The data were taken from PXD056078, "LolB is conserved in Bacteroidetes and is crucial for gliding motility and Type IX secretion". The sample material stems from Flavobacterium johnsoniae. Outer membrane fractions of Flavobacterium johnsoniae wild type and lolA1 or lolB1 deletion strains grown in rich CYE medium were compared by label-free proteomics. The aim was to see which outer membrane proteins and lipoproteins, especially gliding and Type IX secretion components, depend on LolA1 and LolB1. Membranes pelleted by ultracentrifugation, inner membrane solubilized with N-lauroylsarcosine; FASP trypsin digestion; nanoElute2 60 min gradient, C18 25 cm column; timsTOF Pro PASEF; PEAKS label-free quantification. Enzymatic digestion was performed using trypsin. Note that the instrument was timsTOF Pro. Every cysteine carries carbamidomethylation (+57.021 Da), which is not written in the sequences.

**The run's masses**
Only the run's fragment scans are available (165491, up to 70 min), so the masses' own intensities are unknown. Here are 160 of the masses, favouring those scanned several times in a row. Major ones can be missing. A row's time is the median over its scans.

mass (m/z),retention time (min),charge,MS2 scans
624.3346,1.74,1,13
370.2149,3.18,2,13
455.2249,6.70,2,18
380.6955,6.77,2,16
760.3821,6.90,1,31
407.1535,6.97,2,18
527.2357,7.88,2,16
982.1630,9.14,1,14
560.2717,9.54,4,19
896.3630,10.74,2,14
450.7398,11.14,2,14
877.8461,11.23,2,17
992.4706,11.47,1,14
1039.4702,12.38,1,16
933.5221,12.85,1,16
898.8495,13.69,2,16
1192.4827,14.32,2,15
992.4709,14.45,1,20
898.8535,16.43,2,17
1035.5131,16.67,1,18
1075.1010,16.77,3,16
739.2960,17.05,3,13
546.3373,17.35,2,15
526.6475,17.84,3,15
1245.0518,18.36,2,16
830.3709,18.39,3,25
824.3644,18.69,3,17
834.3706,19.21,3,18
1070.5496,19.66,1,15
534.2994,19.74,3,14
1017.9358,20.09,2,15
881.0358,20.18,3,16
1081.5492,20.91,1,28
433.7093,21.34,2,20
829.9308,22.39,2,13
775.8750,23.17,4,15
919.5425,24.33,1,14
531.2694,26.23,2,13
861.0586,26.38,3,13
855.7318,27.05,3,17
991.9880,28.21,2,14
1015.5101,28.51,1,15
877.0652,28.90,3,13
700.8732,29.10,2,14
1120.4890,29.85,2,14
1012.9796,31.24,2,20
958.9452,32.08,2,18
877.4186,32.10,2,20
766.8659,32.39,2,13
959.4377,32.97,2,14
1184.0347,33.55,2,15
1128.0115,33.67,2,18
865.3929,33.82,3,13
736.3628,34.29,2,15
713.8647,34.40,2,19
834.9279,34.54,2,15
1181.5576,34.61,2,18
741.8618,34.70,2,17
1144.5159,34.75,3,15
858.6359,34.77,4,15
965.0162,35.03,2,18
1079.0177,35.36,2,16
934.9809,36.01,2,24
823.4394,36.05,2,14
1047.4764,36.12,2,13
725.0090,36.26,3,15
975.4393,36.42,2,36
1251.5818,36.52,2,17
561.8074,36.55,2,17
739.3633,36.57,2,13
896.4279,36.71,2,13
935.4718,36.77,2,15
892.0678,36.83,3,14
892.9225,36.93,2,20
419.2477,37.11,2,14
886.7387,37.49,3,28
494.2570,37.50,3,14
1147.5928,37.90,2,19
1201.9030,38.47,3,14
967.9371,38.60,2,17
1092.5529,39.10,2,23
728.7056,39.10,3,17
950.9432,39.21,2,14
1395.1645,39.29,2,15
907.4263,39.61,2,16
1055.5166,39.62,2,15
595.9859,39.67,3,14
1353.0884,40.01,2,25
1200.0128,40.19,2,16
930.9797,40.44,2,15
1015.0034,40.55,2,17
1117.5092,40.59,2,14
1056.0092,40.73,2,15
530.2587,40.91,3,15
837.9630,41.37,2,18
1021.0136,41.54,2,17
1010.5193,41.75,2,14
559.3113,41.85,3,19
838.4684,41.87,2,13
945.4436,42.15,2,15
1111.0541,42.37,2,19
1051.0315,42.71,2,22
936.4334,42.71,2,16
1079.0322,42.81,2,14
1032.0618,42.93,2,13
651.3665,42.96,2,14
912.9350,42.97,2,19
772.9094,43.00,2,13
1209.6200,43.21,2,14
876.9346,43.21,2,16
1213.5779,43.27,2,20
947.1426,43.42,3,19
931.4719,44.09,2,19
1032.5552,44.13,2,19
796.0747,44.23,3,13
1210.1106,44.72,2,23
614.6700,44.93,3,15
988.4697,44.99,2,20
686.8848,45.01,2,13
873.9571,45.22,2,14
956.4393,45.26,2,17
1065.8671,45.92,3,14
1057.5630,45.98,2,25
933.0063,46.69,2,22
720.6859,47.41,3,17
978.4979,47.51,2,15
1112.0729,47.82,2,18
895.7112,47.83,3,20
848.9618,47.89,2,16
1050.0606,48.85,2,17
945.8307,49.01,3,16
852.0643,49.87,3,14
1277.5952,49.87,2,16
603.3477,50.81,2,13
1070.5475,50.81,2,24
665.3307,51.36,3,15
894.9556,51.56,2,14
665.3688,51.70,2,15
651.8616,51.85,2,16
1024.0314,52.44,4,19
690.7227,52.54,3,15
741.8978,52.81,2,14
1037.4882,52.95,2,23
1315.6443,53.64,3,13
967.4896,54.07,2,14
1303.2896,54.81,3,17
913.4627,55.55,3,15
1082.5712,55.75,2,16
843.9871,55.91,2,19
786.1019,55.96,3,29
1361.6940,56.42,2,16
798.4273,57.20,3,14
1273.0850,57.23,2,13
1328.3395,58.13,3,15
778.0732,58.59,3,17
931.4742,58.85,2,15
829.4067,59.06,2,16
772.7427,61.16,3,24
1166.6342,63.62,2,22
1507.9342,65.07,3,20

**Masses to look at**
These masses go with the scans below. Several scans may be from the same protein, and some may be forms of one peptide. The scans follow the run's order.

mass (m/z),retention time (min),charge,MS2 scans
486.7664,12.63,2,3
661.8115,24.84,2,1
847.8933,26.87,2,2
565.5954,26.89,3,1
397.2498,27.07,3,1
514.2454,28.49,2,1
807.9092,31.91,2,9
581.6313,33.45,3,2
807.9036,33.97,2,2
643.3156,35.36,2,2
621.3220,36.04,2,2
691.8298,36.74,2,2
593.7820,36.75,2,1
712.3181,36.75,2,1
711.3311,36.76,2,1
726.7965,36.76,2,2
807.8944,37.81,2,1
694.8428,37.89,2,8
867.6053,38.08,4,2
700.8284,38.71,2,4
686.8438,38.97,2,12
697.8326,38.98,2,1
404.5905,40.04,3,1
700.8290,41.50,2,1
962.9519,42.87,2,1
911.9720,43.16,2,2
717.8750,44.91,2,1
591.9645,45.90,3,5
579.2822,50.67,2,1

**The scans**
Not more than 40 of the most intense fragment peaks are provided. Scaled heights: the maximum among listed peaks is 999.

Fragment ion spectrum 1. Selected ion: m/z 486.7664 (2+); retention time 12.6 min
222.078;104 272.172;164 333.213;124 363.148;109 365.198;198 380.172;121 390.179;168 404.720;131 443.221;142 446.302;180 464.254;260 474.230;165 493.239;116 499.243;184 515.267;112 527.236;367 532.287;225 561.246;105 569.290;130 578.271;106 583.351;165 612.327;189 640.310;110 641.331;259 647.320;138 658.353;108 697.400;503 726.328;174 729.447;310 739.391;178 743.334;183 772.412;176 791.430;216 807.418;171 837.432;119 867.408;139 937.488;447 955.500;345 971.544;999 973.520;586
Fragment ions: 333.213: y3 | 390.179: b3 | 404.720: y7-NH3 2+ | 446.302: y4 | 499.243: a4 | 527.236: b4 | 583.351: y5 | 612.327: a5 | 640.310: b5 | 697.400: y6 | 739.391: b6
Match: FQNHIVSK
Reliability: 99%

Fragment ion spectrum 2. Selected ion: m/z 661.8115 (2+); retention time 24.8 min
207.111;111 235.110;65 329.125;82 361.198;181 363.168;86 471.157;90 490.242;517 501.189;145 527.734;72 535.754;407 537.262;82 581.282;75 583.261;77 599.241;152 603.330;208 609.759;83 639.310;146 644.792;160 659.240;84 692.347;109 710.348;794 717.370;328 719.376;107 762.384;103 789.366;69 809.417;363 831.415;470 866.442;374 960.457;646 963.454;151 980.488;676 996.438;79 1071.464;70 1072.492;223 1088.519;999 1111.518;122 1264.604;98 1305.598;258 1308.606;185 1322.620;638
Fragment ions: 207.111: a2 | 235.110: b2 | 361.198: y2 | 363.168: b3 | 490.242: y3 | 535.754: y8-H2O 2+ | 603.330: y4 | 717.370: y5 | 831.415: y6 | 960.457: y7 | 1088.519: y8 | 1322.620: precursor
Match: YAQENNIEWR
Reliability: 99%

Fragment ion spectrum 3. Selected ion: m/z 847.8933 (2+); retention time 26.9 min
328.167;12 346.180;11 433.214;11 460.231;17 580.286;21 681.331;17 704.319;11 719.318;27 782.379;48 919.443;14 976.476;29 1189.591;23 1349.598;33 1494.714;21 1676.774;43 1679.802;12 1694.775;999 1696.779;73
Fragment ions: 328.167: b3-H2O | 346.180: b3 | 433.214: y4 | 460.231: y8 2+ | 580.286: y5 | 681.331: y6 | 719.318: b6 | 782.379: y7 | 919.443: y8 | 976.476: y9 | 1189.591: y11 | 1349.598: y12 | 1694.775: precursor
Match: MTLCNVGHTTFGSNR
Reliability: 99%

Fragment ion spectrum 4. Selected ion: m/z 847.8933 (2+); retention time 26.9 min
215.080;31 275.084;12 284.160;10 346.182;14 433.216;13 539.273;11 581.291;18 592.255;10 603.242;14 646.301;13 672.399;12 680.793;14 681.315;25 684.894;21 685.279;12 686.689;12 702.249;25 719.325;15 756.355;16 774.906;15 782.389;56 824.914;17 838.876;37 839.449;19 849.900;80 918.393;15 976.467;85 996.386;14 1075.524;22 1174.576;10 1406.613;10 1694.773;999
The same precursor as scan 3 and at about the same time. Recurring here: scan 3's b3, b6, y4, y7 and y9.
Fragment ions: 346.182: b3 | 433.216: y4 | 719.325: b6 | 782.389: y7 | 838.876: precursor-H2O 2+ | 976.467: y9 | 1075.524: y10 | 1406.613: b13 | 1694.773: precursor
Match: MTLCNVGHTTFGSNR
Reliability: 90%

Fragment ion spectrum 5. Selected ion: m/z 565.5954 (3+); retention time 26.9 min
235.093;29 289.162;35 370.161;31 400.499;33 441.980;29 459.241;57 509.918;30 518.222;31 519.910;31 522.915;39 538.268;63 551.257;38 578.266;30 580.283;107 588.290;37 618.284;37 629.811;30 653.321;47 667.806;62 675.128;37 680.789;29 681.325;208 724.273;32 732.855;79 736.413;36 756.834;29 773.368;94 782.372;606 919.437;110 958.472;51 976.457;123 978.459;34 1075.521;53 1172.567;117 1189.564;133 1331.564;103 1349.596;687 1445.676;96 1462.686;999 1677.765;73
The same neutral mass as scan 3, in a different charge state and at about the same time. The peaks in common include that scan's y5, y6, y7, y8, y9 and y12.
Fragment ions: 289.162: y2 | 538.268: y10 2+ | 580.283: y5 | 681.325: y6 | 773.368: y14-H2O 2+ | 782.372: y7 | 919.437: y8 | 976.457: y9 | 1075.521: y10 | 1189.564: y11 | 1349.596: y12 | 1445.676: y13-NH3 | 1462.686: y13
Match: MTLCNVGHTTFGSNR
Reliability: 99%

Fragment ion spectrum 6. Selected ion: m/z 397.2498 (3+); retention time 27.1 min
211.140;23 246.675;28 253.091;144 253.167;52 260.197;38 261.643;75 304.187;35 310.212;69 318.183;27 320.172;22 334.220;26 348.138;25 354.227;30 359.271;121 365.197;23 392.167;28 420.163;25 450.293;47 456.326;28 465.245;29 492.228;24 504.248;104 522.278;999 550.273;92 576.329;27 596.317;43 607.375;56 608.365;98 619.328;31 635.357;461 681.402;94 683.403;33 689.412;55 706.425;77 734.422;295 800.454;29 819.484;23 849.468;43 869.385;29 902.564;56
Fragment ions: 253.091: int HD | 253.167: b2-NH3 | 260.197: y2 | 261.643: b4 2+ | 310.212: int LVP | 318.183: b5 2+ | 359.271: y3 | 456.326: y4 | 465.245: int HDLV | 522.278: b4 | 635.357: b5 | 734.422: b6
Match: IRHDLVPVLK
Reliability: 99%

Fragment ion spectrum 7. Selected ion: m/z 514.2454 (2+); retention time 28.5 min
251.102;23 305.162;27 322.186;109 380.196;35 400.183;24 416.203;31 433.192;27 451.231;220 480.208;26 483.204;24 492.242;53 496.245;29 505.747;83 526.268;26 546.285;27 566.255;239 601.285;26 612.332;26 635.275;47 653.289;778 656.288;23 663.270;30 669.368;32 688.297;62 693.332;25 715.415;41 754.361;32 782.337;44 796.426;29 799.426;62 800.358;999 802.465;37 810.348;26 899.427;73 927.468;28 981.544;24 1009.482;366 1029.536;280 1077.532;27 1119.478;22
Fragment ions: 305.162: y2-NH3 | 322.186: y2 | 451.231: y3 | 566.255: y4 | 635.275: y5-H2O | 653.289: y5 | 688.297: b6-H2O | 800.358: y6 | 899.427: y7
Match: QVFSDEFR
Reliability: 99%

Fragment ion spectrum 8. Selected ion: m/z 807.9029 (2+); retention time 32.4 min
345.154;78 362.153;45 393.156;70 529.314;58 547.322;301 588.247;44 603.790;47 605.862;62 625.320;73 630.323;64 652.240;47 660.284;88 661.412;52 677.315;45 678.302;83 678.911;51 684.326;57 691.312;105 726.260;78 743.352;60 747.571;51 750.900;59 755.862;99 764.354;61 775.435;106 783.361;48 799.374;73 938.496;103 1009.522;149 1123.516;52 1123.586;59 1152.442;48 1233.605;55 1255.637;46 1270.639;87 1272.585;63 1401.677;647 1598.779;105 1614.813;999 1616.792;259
Fragment ions: 345.154: b3 | 529.314: y5-H2O | 547.322: y5 | 660.284: b6-NH3 | 677.315: b6 | 775.435: y7 | 799.374: precursor-NH3 2+ | 938.496: y8 | 1009.522: y9 | 1123.586: y10 | 1270.639: y11 | 1401.677: y12
Match: NVMFNAYDIANKSK
Reliability: 99%

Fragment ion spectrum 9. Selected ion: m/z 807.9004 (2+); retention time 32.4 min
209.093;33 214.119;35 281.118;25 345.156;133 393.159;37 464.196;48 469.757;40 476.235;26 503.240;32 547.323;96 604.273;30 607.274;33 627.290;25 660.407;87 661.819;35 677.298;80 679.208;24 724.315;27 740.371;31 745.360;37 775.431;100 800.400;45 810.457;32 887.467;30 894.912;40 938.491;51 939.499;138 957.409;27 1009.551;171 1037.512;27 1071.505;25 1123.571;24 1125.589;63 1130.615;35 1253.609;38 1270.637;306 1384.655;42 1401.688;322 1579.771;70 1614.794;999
Same precursor as scan 8 and at about the same time. Shared peaks include scan 8's b3, y5, y7, y8, y10, y11 and y12.
Fragment ions: 214.119: b2 | 345.156: b3 | 393.159: int MFN | 464.196: int MFNA | 469.757: y8 2+ | 547.323: y5 | 660.407: y6 | 677.298: b6 | 775.431: y7 | 938.491: y8 | 1009.551: y9 | 1123.571: y10 | 1253.609: y11-NH3 | 1270.637: y11 | 1384.655: y12-NH3 | 1401.688: y12 | 1614.794: precursor
Match: NVMFNAYDIANKSK
Reliability: 99%

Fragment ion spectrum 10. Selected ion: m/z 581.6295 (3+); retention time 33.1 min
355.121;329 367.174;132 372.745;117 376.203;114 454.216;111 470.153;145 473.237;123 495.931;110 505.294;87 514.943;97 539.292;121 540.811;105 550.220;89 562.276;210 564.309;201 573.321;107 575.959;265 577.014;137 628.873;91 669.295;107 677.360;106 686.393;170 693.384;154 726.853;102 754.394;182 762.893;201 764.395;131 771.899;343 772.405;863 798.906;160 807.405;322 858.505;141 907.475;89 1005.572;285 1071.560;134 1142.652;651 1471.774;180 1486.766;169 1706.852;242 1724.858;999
Fragment ions: 355.121: b4-H2O | 470.153: b5-H2O | 495.931: y12 3+ | 669.295: b12-H2O 2+ | 677.360: y11-NH3 2+ | 762.893: y13-H2O 2+ | 771.899: y13 2+ | 798.906: y14-NH3 2+ | 858.505: y7 | 1005.572: y8
Match: EAGDDIHFDLNQLKK
Reliability: 90%

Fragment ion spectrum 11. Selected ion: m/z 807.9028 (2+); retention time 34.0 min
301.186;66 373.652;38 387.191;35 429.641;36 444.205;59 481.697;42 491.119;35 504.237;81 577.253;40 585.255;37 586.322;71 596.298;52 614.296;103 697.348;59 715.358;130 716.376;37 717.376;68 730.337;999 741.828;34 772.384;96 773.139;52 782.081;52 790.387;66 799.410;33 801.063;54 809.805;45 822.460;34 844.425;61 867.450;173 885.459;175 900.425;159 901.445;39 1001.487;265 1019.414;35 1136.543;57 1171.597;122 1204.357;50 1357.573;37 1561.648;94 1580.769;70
Fragment ions: 444.205: b5 | 504.237: y4 | 596.298: b7-H2O | 697.348: b8-H2O | 715.358: b8 | 730.337: y6 | 772.384: b9 | 867.450: b10-H2O | 885.459: b10 | 900.425: y8 | 1001.487: y9 | 1171.597: y11
Match: GTGLDGLTGIPEQNDK
Reliability: 90%

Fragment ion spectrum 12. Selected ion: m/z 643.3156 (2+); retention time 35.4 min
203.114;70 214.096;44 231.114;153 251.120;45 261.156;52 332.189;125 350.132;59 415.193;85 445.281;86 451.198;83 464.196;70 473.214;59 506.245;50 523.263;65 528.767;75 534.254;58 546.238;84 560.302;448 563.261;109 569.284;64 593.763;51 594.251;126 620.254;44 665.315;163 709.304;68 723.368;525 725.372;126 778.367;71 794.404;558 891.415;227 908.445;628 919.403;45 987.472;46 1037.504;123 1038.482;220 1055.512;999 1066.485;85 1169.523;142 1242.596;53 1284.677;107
Fragment ions: 231.114: b2 | 261.156: y2 | 332.189: y3 | 350.132: int AYD | 445.281: y4 | 464.196: int MFNA | 546.238: b5-NH3 | 560.302: y5 | 563.261: b5 | 709.304: b6-NH3 | 723.368: y6 | 794.404: y7 | 891.415: y8-NH3 | 908.445: y8 | 1037.504: y9-H2O | 1038.482: y9-NH3 | 1055.512: y9 | 1169.523: y10-NH3
Match: VMFNAYDIANK
Reliability: 99%

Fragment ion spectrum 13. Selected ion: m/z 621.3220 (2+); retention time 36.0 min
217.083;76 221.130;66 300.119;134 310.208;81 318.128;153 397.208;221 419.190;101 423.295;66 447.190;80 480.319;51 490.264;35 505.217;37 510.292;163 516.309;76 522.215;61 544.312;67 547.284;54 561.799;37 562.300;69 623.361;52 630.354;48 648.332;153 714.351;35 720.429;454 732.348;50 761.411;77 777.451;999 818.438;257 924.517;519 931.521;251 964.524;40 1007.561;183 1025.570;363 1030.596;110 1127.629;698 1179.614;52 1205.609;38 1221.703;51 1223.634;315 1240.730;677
Fragment ions: 217.083: b2 | 300.119: b3-H2O | 318.128: b3 | 397.208: y3 | 447.190: b4-H2O | 510.292: y4 | 522.215: b5 | 561.799: y10-H2O 2+ | 714.351: b7-H2O | 720.429: y6 | 732.348: b7 | 777.451: y7 | 924.517: y8 | 1007.561: y9-H2O | 1025.570: y9
Match: TDTFGPIIYSK
Reliability: 99%

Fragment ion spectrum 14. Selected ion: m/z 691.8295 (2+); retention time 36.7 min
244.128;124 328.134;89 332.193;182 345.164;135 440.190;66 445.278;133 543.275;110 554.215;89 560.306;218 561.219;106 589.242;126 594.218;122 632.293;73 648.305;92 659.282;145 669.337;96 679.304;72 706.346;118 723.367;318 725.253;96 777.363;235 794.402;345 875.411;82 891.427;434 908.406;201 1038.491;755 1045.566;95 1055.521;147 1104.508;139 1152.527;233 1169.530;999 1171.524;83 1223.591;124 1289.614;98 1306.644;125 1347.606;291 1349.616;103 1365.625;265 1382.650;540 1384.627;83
Against scan 12, the neutral mass is about 97.03 Da heavier. Recurring here: scan 12's y3, y4, y5, y6 and y7.
Fragment ions: 244.128: y2-NH3 | 328.134: b3-NH3 | 332.193: y3 | 345.164: b3 | 445.278: y4 | 543.275: y5-NH3 | 560.306: y5 | 589.242: b5 | 706.346: y6-NH3 | 723.367: y6 | 794.402: y7 | 891.427: y8 | 1038.491: y9 | 1169.530: y10 | 1382.650: precursor
Match: NVMFN[Ammonia-loss]AYDIANK
Reliability: 75%

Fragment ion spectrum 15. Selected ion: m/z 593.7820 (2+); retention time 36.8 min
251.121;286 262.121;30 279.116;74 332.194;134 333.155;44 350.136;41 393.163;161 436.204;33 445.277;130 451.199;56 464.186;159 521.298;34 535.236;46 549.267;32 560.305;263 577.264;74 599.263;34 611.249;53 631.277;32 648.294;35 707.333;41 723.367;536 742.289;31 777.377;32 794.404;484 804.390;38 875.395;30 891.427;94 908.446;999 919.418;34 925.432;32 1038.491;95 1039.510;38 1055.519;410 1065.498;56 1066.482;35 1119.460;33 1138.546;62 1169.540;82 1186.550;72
Relative to scan 12, the neutral mass is about 99.07 Da lighter. The peaks in common include that scan's y3, y4, y5, y6, y7, y8 and y9.
Fragment ions: 251.121: a2 | 262.121: int FN | 279.116: b2 | 332.194: y3 | 333.155: int FNA | 350.136: int AYD | 393.163: b3 | 445.277: y4 | 560.305: y5 | 723.367: y6 | 742.289: b6 | 777.377: y7-NH3 | 794.404: y7 | 891.427: y8-NH3 | 908.446: y8 | 1038.491: y9-NH3 | 1055.519: y9 | 1186.550: precursor
Match: MFNAYDIANK
Reliability: 99%

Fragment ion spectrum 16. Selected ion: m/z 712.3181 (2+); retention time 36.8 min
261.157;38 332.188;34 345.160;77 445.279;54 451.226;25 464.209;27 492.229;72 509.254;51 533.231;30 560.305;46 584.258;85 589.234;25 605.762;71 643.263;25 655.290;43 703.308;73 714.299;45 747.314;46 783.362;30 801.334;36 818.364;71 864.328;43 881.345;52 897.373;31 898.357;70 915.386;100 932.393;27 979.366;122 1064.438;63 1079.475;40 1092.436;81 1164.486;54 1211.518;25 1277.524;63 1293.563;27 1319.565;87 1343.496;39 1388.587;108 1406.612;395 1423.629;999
Against scan 12, the neutral mass is about 138.00 Da heavier. The peaks in common include scan 12's y2, y3 and y4. Shifted by that mass: scan 12's y7 to 932.393 (y8 here).
Fragment ions: 261.157: y2 | 332.188: y3 | 345.160: b3 | 445.279: y4 | 492.229: b4 | 584.258: y5 | 589.234: b5-NH3 | 605.762: y10 2+ | 655.290: y11 2+ | 703.308: precursor-H2O 2+ | 747.314: y6 | 801.334: y7-NH3 | 818.364: y7 | 915.386: y8-NH3 | 932.393: y8 | 979.366: b8 | 1079.475: y9 | 1092.436: b9 | 1277.524: b11 | 1423.629: precursor
Match: NVMFNAYDIANK and an aluminium ion in place of three protons (+23.958 Da), position not fixed by the fragments
Reliability: 90%

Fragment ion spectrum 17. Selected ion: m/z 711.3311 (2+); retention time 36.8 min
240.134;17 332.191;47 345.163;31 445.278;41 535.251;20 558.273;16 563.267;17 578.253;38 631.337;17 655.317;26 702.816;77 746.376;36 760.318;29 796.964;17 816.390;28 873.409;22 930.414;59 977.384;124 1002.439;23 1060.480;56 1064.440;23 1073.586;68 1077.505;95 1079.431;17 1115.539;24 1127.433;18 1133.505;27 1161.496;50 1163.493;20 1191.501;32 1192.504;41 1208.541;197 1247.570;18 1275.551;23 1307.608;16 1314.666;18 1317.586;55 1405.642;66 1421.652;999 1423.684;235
Relative to scan 16, this peptide measures about 1.97 Da lighter. Recurring here: scan 16's b3, y3 and y4. Shifted by that mass: that scan's b8 to 977.384, b11 to 1275.551, y7 to 816.390, y8 to 930.414, y9 to 1077.505.
Fragment ions: 332.191: y3 | 345.163: b3 | 445.278: y4 | 702.816: precursor-NH3 2+ | 816.390: y7 | 930.414: y8 | 977.384: b8 | 1060.480: y9-NH3 | 1077.505: y9 | 1133.505: a10 | 1161.496: b10 | 1191.501: y10-NH3 | 1192.504: y10-NH3 iso1 | 1208.541: y10 | 1275.551: b11 | 1307.608: y11 | 1421.652: precursor
Match: NVMFNAYDIANK with a sodium ion in place of a proton (+21.982 Da); the site is not settled
Reliability: 90%

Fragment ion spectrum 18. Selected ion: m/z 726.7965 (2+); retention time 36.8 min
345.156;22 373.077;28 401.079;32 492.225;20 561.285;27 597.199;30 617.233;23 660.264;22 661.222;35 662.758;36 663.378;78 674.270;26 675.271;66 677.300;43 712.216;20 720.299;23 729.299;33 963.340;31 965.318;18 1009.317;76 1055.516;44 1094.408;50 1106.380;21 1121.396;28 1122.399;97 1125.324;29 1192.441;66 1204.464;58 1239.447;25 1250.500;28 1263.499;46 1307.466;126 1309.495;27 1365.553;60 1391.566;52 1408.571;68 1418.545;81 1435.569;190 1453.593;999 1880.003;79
Fragment ions: 345.156: b3 | 492.225: b4 | 660.264: b6-NH3 | 677.300: b6 | 1121.396: b9 | 1192.441: b10 | 1239.447: y10
Match: NVMFNAYDIANK with an iron(III) ion in place of three protons (+52.911 Da); the site is not settled
Reliability: 40%

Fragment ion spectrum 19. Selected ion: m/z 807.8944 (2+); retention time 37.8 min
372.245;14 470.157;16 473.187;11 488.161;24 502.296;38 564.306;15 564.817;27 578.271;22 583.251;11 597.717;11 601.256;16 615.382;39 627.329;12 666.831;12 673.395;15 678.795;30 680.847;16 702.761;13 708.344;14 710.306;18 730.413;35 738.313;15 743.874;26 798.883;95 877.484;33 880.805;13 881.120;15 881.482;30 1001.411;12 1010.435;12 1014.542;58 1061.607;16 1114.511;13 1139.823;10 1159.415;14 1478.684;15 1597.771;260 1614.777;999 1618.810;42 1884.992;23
Fragment ions: 470.157: b5-H2O | 488.161: b5 | 502.296: y4 | 564.306: y9 2+ | 601.256: b6 | 615.382: y5 | 730.413: y6 | 738.313: b7 | 798.883: precursor-H2O 2+ | 877.484: y7 | 1014.542: y8 | 1614.777: precursor
Match: EAGDDIHFDLNQLK
Reliability: 90%

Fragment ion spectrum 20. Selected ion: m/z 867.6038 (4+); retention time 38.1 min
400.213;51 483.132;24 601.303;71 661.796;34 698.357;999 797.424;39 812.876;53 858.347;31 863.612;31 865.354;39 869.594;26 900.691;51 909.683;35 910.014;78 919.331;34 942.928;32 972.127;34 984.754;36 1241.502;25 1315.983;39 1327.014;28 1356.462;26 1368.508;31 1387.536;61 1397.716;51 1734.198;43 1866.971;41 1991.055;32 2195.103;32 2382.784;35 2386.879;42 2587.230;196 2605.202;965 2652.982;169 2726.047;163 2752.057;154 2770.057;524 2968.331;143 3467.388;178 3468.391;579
Fragment ions: no ion series assigned
Match: no confident match

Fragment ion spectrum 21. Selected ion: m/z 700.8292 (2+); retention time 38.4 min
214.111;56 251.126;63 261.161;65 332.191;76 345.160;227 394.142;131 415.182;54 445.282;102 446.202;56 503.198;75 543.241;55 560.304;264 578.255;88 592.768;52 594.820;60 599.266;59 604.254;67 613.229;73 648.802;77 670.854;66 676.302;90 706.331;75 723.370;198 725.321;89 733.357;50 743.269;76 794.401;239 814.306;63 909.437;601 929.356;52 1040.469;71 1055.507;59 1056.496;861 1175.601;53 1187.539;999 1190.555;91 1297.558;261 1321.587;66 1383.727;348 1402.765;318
Against scan 17, this peptide measures about 21.00 Da lighter. Recurring here: that scan's b3, y3 and y4. Moved by the same mass: scan 17's y9 to 1056.496, y10 to 1187.539.
Fragment ions: 332.191: y3 | 345.160: b3 | 394.142: int MFN[Deamidated] | 445.282: y4 | 560.304: y5 | 706.331: y6-NH3 | 723.370: y6 | 794.401: y7 | 909.437: y8 | 1056.496: y9 | 1187.539: y10
Match: NVMFN[Deamidated]AYDIANK
Reliability: 99%

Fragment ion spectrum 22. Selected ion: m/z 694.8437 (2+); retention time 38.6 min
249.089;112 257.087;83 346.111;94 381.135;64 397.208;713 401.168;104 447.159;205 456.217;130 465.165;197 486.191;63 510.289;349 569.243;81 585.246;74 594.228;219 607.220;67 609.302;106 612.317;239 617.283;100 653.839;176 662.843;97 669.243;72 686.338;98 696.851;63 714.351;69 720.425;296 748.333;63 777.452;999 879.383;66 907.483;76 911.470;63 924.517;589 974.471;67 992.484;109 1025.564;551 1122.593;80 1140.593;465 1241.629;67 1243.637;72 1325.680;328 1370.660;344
Compared with scan 13, this peptide measures about 147.04 Da heavier. The peaks in common include scan 13's y3, y4, y6, y7, y8 and y9. Shifted by that mass: scan 13's b3 to 465.165 (b4 here), b5 to 669.243 (b6 here), b7 to 879.383 (b8 here).
Fragment ions: 249.089: b2 | 346.111: b3-H2O | 397.208: y3 | 401.168: b4-CH4SO | 447.159: b4-H2O | 465.165: b4 | 510.289: y4 | 594.228: b5-H2O | 612.317: y11-H2O 2+ | 662.843: precursor-CH4SO 2+ | 669.243: b6 | 686.338: precursor-NH3 2+ | 720.425: y6 | 777.452: y7 | 879.383: b8 | 907.483: y8-NH3 | 924.517: y8 | 974.471: b9-H2O | 992.484: b9 | 1025.564: y9 | 1122.593: y10-H2O | 1140.593: y10 | 1241.629: y11
Match: M[Oxidation]TDTFGPIIYSK
Reliability: 99%

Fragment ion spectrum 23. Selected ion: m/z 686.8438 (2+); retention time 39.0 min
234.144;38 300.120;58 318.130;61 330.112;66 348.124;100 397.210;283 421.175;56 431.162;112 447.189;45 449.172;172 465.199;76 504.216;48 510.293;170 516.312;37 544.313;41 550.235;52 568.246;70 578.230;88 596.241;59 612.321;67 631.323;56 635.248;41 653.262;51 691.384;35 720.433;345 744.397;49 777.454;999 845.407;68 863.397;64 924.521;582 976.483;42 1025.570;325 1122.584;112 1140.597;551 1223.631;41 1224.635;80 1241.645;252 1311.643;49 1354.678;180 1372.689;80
Compared with scan 22, the neutral mass is about 16.00 Da lighter. Recurring here: that scan's y3, y4, y6, y7, y8, y9, y10 and y11. Shifted by that mass: that scan's b4 to 449.172, b8 to 863.397, b9 to 976.483.
Fragment ions: 234.144: y2 | 300.120: int TDT-H2O | 318.130: int TDT | 330.112: b3-H2O | 348.124: b3 | 397.210: y3 | 421.175: a4 | 431.162: b4-H2O | 449.172: b4 | 465.199: int TDTF | 510.293: y4 | 568.246: a5 | 578.230: b5-H2O | 596.241: b5 | 612.321: y11-H2O 2+ | 635.248: b6-H2O | 653.262: b6 | 720.433: y6 | 777.454: y7 | 863.397: b8 | 924.521: y8 | 976.483: b9 | 1025.570: y9 | 1122.584: y10-H2O | 1140.597: y10 | 1223.631: y11-H2O | 1241.645: y11 | 1372.689: precursor
Match: MTDTFGPIIYSK
Reliability: 99%

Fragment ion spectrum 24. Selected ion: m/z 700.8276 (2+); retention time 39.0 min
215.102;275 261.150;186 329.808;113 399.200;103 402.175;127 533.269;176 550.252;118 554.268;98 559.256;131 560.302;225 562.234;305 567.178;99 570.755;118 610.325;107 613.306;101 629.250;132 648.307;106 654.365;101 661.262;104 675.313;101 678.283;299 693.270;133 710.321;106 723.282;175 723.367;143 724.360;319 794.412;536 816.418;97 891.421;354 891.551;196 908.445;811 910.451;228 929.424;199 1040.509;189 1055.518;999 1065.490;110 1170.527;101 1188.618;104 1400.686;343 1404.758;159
Same precursor as scan 21. A modification may sit on another residue here, which would move the fragments between the two sites. Recurring here: scan 21's y5, y6 and y7.
Fragment ions: 215.102: b2 | 560.302: y5 | 661.262: b6-NH3 | 678.283: b6 | 723.367: y6 | 794.412: y7 | 891.421: y8-NH3 | 908.445: y8 | 1055.518: y9
Match: N[Deamidated]VMFNAYDIANK
Reliability: 98%

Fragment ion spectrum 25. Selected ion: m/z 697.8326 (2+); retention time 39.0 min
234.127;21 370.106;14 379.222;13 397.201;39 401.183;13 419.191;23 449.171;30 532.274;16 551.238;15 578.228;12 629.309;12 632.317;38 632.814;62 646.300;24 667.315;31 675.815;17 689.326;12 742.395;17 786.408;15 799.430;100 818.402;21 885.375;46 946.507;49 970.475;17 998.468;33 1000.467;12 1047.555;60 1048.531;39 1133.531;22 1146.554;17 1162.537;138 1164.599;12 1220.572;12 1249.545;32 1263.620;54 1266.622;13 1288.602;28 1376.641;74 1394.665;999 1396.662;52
Fragment ions: no ion series assigned
Match: none found

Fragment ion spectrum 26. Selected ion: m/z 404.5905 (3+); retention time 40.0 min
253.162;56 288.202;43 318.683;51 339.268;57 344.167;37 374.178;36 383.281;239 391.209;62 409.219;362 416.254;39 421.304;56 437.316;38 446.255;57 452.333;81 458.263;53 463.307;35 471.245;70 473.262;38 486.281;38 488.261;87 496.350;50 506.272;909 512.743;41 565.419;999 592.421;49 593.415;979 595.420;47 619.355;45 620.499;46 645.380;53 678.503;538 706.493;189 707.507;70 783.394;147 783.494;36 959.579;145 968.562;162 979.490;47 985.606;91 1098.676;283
Fragment ions: 288.202: b5-H2O 2+ | 383.281: b3 | 391.209: y3-H2O | 409.219: y3 | 463.307: b4-NH3 | 488.261: y4-H2O | 506.272: y4 | 565.419: a5 | 593.415: b5 | 619.355: y5 | 678.503: a6 | 706.493: b6 | 968.562: y8-NH3 | 985.606: y8 | 1098.676: y9
Match: IIRPLLPFSR
Reliability: 99%

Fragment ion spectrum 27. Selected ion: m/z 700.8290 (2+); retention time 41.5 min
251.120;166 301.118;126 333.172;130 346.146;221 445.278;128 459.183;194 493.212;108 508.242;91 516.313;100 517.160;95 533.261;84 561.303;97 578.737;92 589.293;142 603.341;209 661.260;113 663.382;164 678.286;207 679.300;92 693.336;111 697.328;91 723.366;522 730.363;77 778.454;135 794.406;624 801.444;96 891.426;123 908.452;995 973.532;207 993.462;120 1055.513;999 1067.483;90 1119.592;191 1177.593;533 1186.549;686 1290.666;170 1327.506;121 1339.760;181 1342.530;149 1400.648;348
Same precursor as scan 21, but 3 min later. A modification may sit on another residue here, which would move the fragments between the two sites. Recurring here: that scan's y4, y6 and y7.
Fragment ions: 346.146: b3 | 445.278: y4 | 493.212: b4 | 661.260: b6-NH3 | 678.286: b6 | 723.366: y6 | 794.406: y7 | 891.426: y8-NH3 | 908.452: y8 | 1055.513: y9 | 1186.549: y10 | 1400.648: precursor
Match: N[Deamidated]VMFNAYDIANK
Reliability: 95%

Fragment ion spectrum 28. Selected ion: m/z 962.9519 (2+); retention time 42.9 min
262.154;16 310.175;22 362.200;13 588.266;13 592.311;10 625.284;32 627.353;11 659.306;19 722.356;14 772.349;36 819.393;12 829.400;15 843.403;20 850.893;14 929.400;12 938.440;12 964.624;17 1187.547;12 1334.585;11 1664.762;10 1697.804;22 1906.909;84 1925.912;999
Fragment ions: 310.175: y2 | 625.284: y5 | 772.349: y6 | 843.403: y7 | 1334.585: y11 | 1664.762: y14
Match: IFTTQFDTQAFAEDYK
Reliability: 90%

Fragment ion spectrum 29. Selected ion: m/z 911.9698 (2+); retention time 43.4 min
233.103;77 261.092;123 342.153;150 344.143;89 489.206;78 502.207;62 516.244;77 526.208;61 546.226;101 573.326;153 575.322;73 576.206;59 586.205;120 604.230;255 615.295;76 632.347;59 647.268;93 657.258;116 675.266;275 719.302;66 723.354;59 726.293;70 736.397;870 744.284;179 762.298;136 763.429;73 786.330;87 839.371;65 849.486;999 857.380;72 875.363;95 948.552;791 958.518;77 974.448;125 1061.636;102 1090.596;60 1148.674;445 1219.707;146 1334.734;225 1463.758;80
Fragment ions: 261.092: b2 | 342.153: b3-H2O | 344.143: int VED | 489.206: b4 | 573.326: y5 | 604.230: b5 | 647.268: a6 | 657.258: b6-H2O | 675.266: b6 | 736.397: y6 | 744.284: b7-H2O | 762.298: b7 | 849.486: y7 | 857.380: b8-H2O | 948.552: y8 | 974.448: b9 | 1061.636: y9 | 1148.674: y10 | 1219.707: y11 | 1334.734: y12 | 1463.758: y13
Match: EMVEDASIVIYQQVAK
Reliability: 99%

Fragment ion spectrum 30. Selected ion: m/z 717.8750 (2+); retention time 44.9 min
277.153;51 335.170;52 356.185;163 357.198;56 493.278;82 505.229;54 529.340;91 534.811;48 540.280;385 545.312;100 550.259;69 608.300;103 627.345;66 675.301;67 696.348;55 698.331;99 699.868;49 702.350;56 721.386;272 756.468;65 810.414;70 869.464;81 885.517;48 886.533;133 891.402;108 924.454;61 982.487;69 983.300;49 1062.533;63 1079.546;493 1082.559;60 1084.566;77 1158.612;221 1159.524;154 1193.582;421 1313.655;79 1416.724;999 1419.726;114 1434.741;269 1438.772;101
Fragment ions: 356.185: b3 | 493.278: y4 | 540.280: y9 2+ | 550.259: b5-NH3 | 608.300: y5 | 696.348: b6-H2O | 721.386: y6 | 810.414: b7-NH3 | 924.454: b8-H2O | 982.487: y8 | 1062.533: y9-NH3 | 1079.546: y9 | 1193.582: y10
Match: QINPNFLDAFQK
Reliability: 99%

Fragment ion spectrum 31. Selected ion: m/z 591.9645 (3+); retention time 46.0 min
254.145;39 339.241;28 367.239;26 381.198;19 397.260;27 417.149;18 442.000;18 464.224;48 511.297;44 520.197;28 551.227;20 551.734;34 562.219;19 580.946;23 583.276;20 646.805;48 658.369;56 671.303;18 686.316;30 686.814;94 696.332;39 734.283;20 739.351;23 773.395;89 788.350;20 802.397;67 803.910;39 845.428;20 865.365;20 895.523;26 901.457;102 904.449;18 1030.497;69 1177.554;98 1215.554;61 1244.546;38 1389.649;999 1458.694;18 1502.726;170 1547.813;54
Fragment ions: 254.145: b3-H2O | 367.239: b4-H2O | 397.260: y3 | 511.297: y4 | 646.805: y10 2+ | 658.369: y5 | 686.316: y11-H2O 2+ | 686.814: y11-NH3 2+ | 773.395: y6 | 802.397: y13 2+ | 901.457: y7 | 1030.497: y8 | 1177.554: y9 | 1389.649: y11 | 1502.726: y12
Match: GITLPDFEQDFNHIK
Reliability: 99%

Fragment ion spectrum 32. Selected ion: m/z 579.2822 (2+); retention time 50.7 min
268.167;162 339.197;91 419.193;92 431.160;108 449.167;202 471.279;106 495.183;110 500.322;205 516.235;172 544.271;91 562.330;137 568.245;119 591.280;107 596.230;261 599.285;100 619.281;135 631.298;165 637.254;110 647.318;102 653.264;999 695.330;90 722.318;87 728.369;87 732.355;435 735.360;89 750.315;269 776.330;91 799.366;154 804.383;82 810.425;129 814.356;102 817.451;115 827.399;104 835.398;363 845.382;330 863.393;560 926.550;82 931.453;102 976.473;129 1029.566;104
Relative to scan 23, the neutral mass is about 215.12 Da lighter. Shared peaks include scan 23's b4, b5, b6, b8 and b9. Moved by the same mass: scan 23's y7 to 562.330 (y5 here).
Fragment ions: 431.160: b4-H2O | 449.167: b4 | 562.330: y5 | 596.230: b5 | 653.264: b6 | 722.318: a7 | 750.315: b7 | 810.425: y7 | 835.398: a8 | 845.382: b8-H2O | 863.393: b8 | 976.473: b9
Match: MTDTFGPIIY
Reliability: 99%

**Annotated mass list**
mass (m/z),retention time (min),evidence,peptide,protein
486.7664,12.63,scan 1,FQNHIVSK,tilS
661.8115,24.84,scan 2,YAQENNIEWR,tilS
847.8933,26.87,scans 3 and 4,MTLCNVGHTTFGSNR,tilS
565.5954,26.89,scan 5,MTLCNVGHTTFGSNR,tilS
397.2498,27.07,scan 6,IRHDLVPVLK,tilS
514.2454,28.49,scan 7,QVFSDEFR,tilS
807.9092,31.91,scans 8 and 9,NVMFNAYDIANKSK,RagB/SusD domain protein (A5FB66)
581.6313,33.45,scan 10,EAGDDIHFDLNQLKK,tilS
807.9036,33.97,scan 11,GTGLDGLTGIPEQNDK,tilS
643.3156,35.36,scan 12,VMFNAYDIANK,RagB/SusD domain protein (A5FB66)
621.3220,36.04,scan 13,TDTFGPIIYSK,RagB/SusD domain protein (A5FB66)
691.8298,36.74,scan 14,NVMFN[Ammonia-loss]AYDIANK (uncertain),"RagB/SusD domain protein (A5FB66), if the peptide is right"
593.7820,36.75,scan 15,MFNAYDIANK,RagB/SusD domain protein (A5FB66)
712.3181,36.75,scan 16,NVMFNAYDIANK with an aluminium ion in place of three protons (+23.958 Da) (unlocalised),RagB/SusD domain protein (A5FB66)
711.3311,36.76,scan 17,NVMFNAYDIANK with a sodium ion in place of a proton (+21.982 Da) (unlocalised),RagB/SusD domain protein (A5FB66)
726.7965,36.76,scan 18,"NVMFNAYDIANK and an iron(III) ion in place of three protons (+52.911 Da), position not fixed by the fragments (only a guess)","RagB/SusD domain protein (A5FB66), if the peptide is right"
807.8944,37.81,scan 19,EAGDDIHFDLNQLK,tilS
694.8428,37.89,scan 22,M[Oxidation]TDTFGPIIYSK,RagB/SusD domain protein (A5FB66)
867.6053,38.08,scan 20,unknown,-
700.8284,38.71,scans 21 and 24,NVMFN[Deamidated]AYDIANK,RagB/SusD domain protein (A5FB66)
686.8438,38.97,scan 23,MTDTFGPIIYSK,RagB/SusD domain protein (A5FB66)
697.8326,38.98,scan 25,unknown,-
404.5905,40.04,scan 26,IIRPLLPFSR,tilS
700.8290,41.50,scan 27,N[Deamidated]VMFNAYDIANK,RagB/SusD domain protein (A5FB66)
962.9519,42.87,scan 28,IFTTQFDTQAFAEDYK,tilS
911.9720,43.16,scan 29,EMVEDASIVIYQQVAK,tilS
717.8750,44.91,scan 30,QINPNFLDAFQK,tilS
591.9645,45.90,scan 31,GITLPDFEQDFNHIK,RagB/SusD domain protein (A5FB66)
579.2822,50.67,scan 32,MTDTFGPIIY,RagB/SusD domain protein (A5FB66)

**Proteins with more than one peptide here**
- Scans 1, 2, 3, 4, 5, 6, 7, 10, 11, 19, 26, 28, 29 and 30: 12 peptides of tRNA(Ile)-lysidine synthase (tilS, A5FHZ6). These scans cover residues 5-12, 77-92, 139-164, 170-179, 194-215, 225-255, 289-296 and 333-347 of its 436 residues.
- Scans 8, 9, 12, 13, 15, 16, 17, 21, 22, 23, 24, 27, 31 and 32: 8 peptides of RagB/SusD domain protein (Fjoh_4558, A5FB66). These scans cover residues 34-48, 114-127 and 148-159 of its 526 residues. Scans 14 and 18 may belong here too.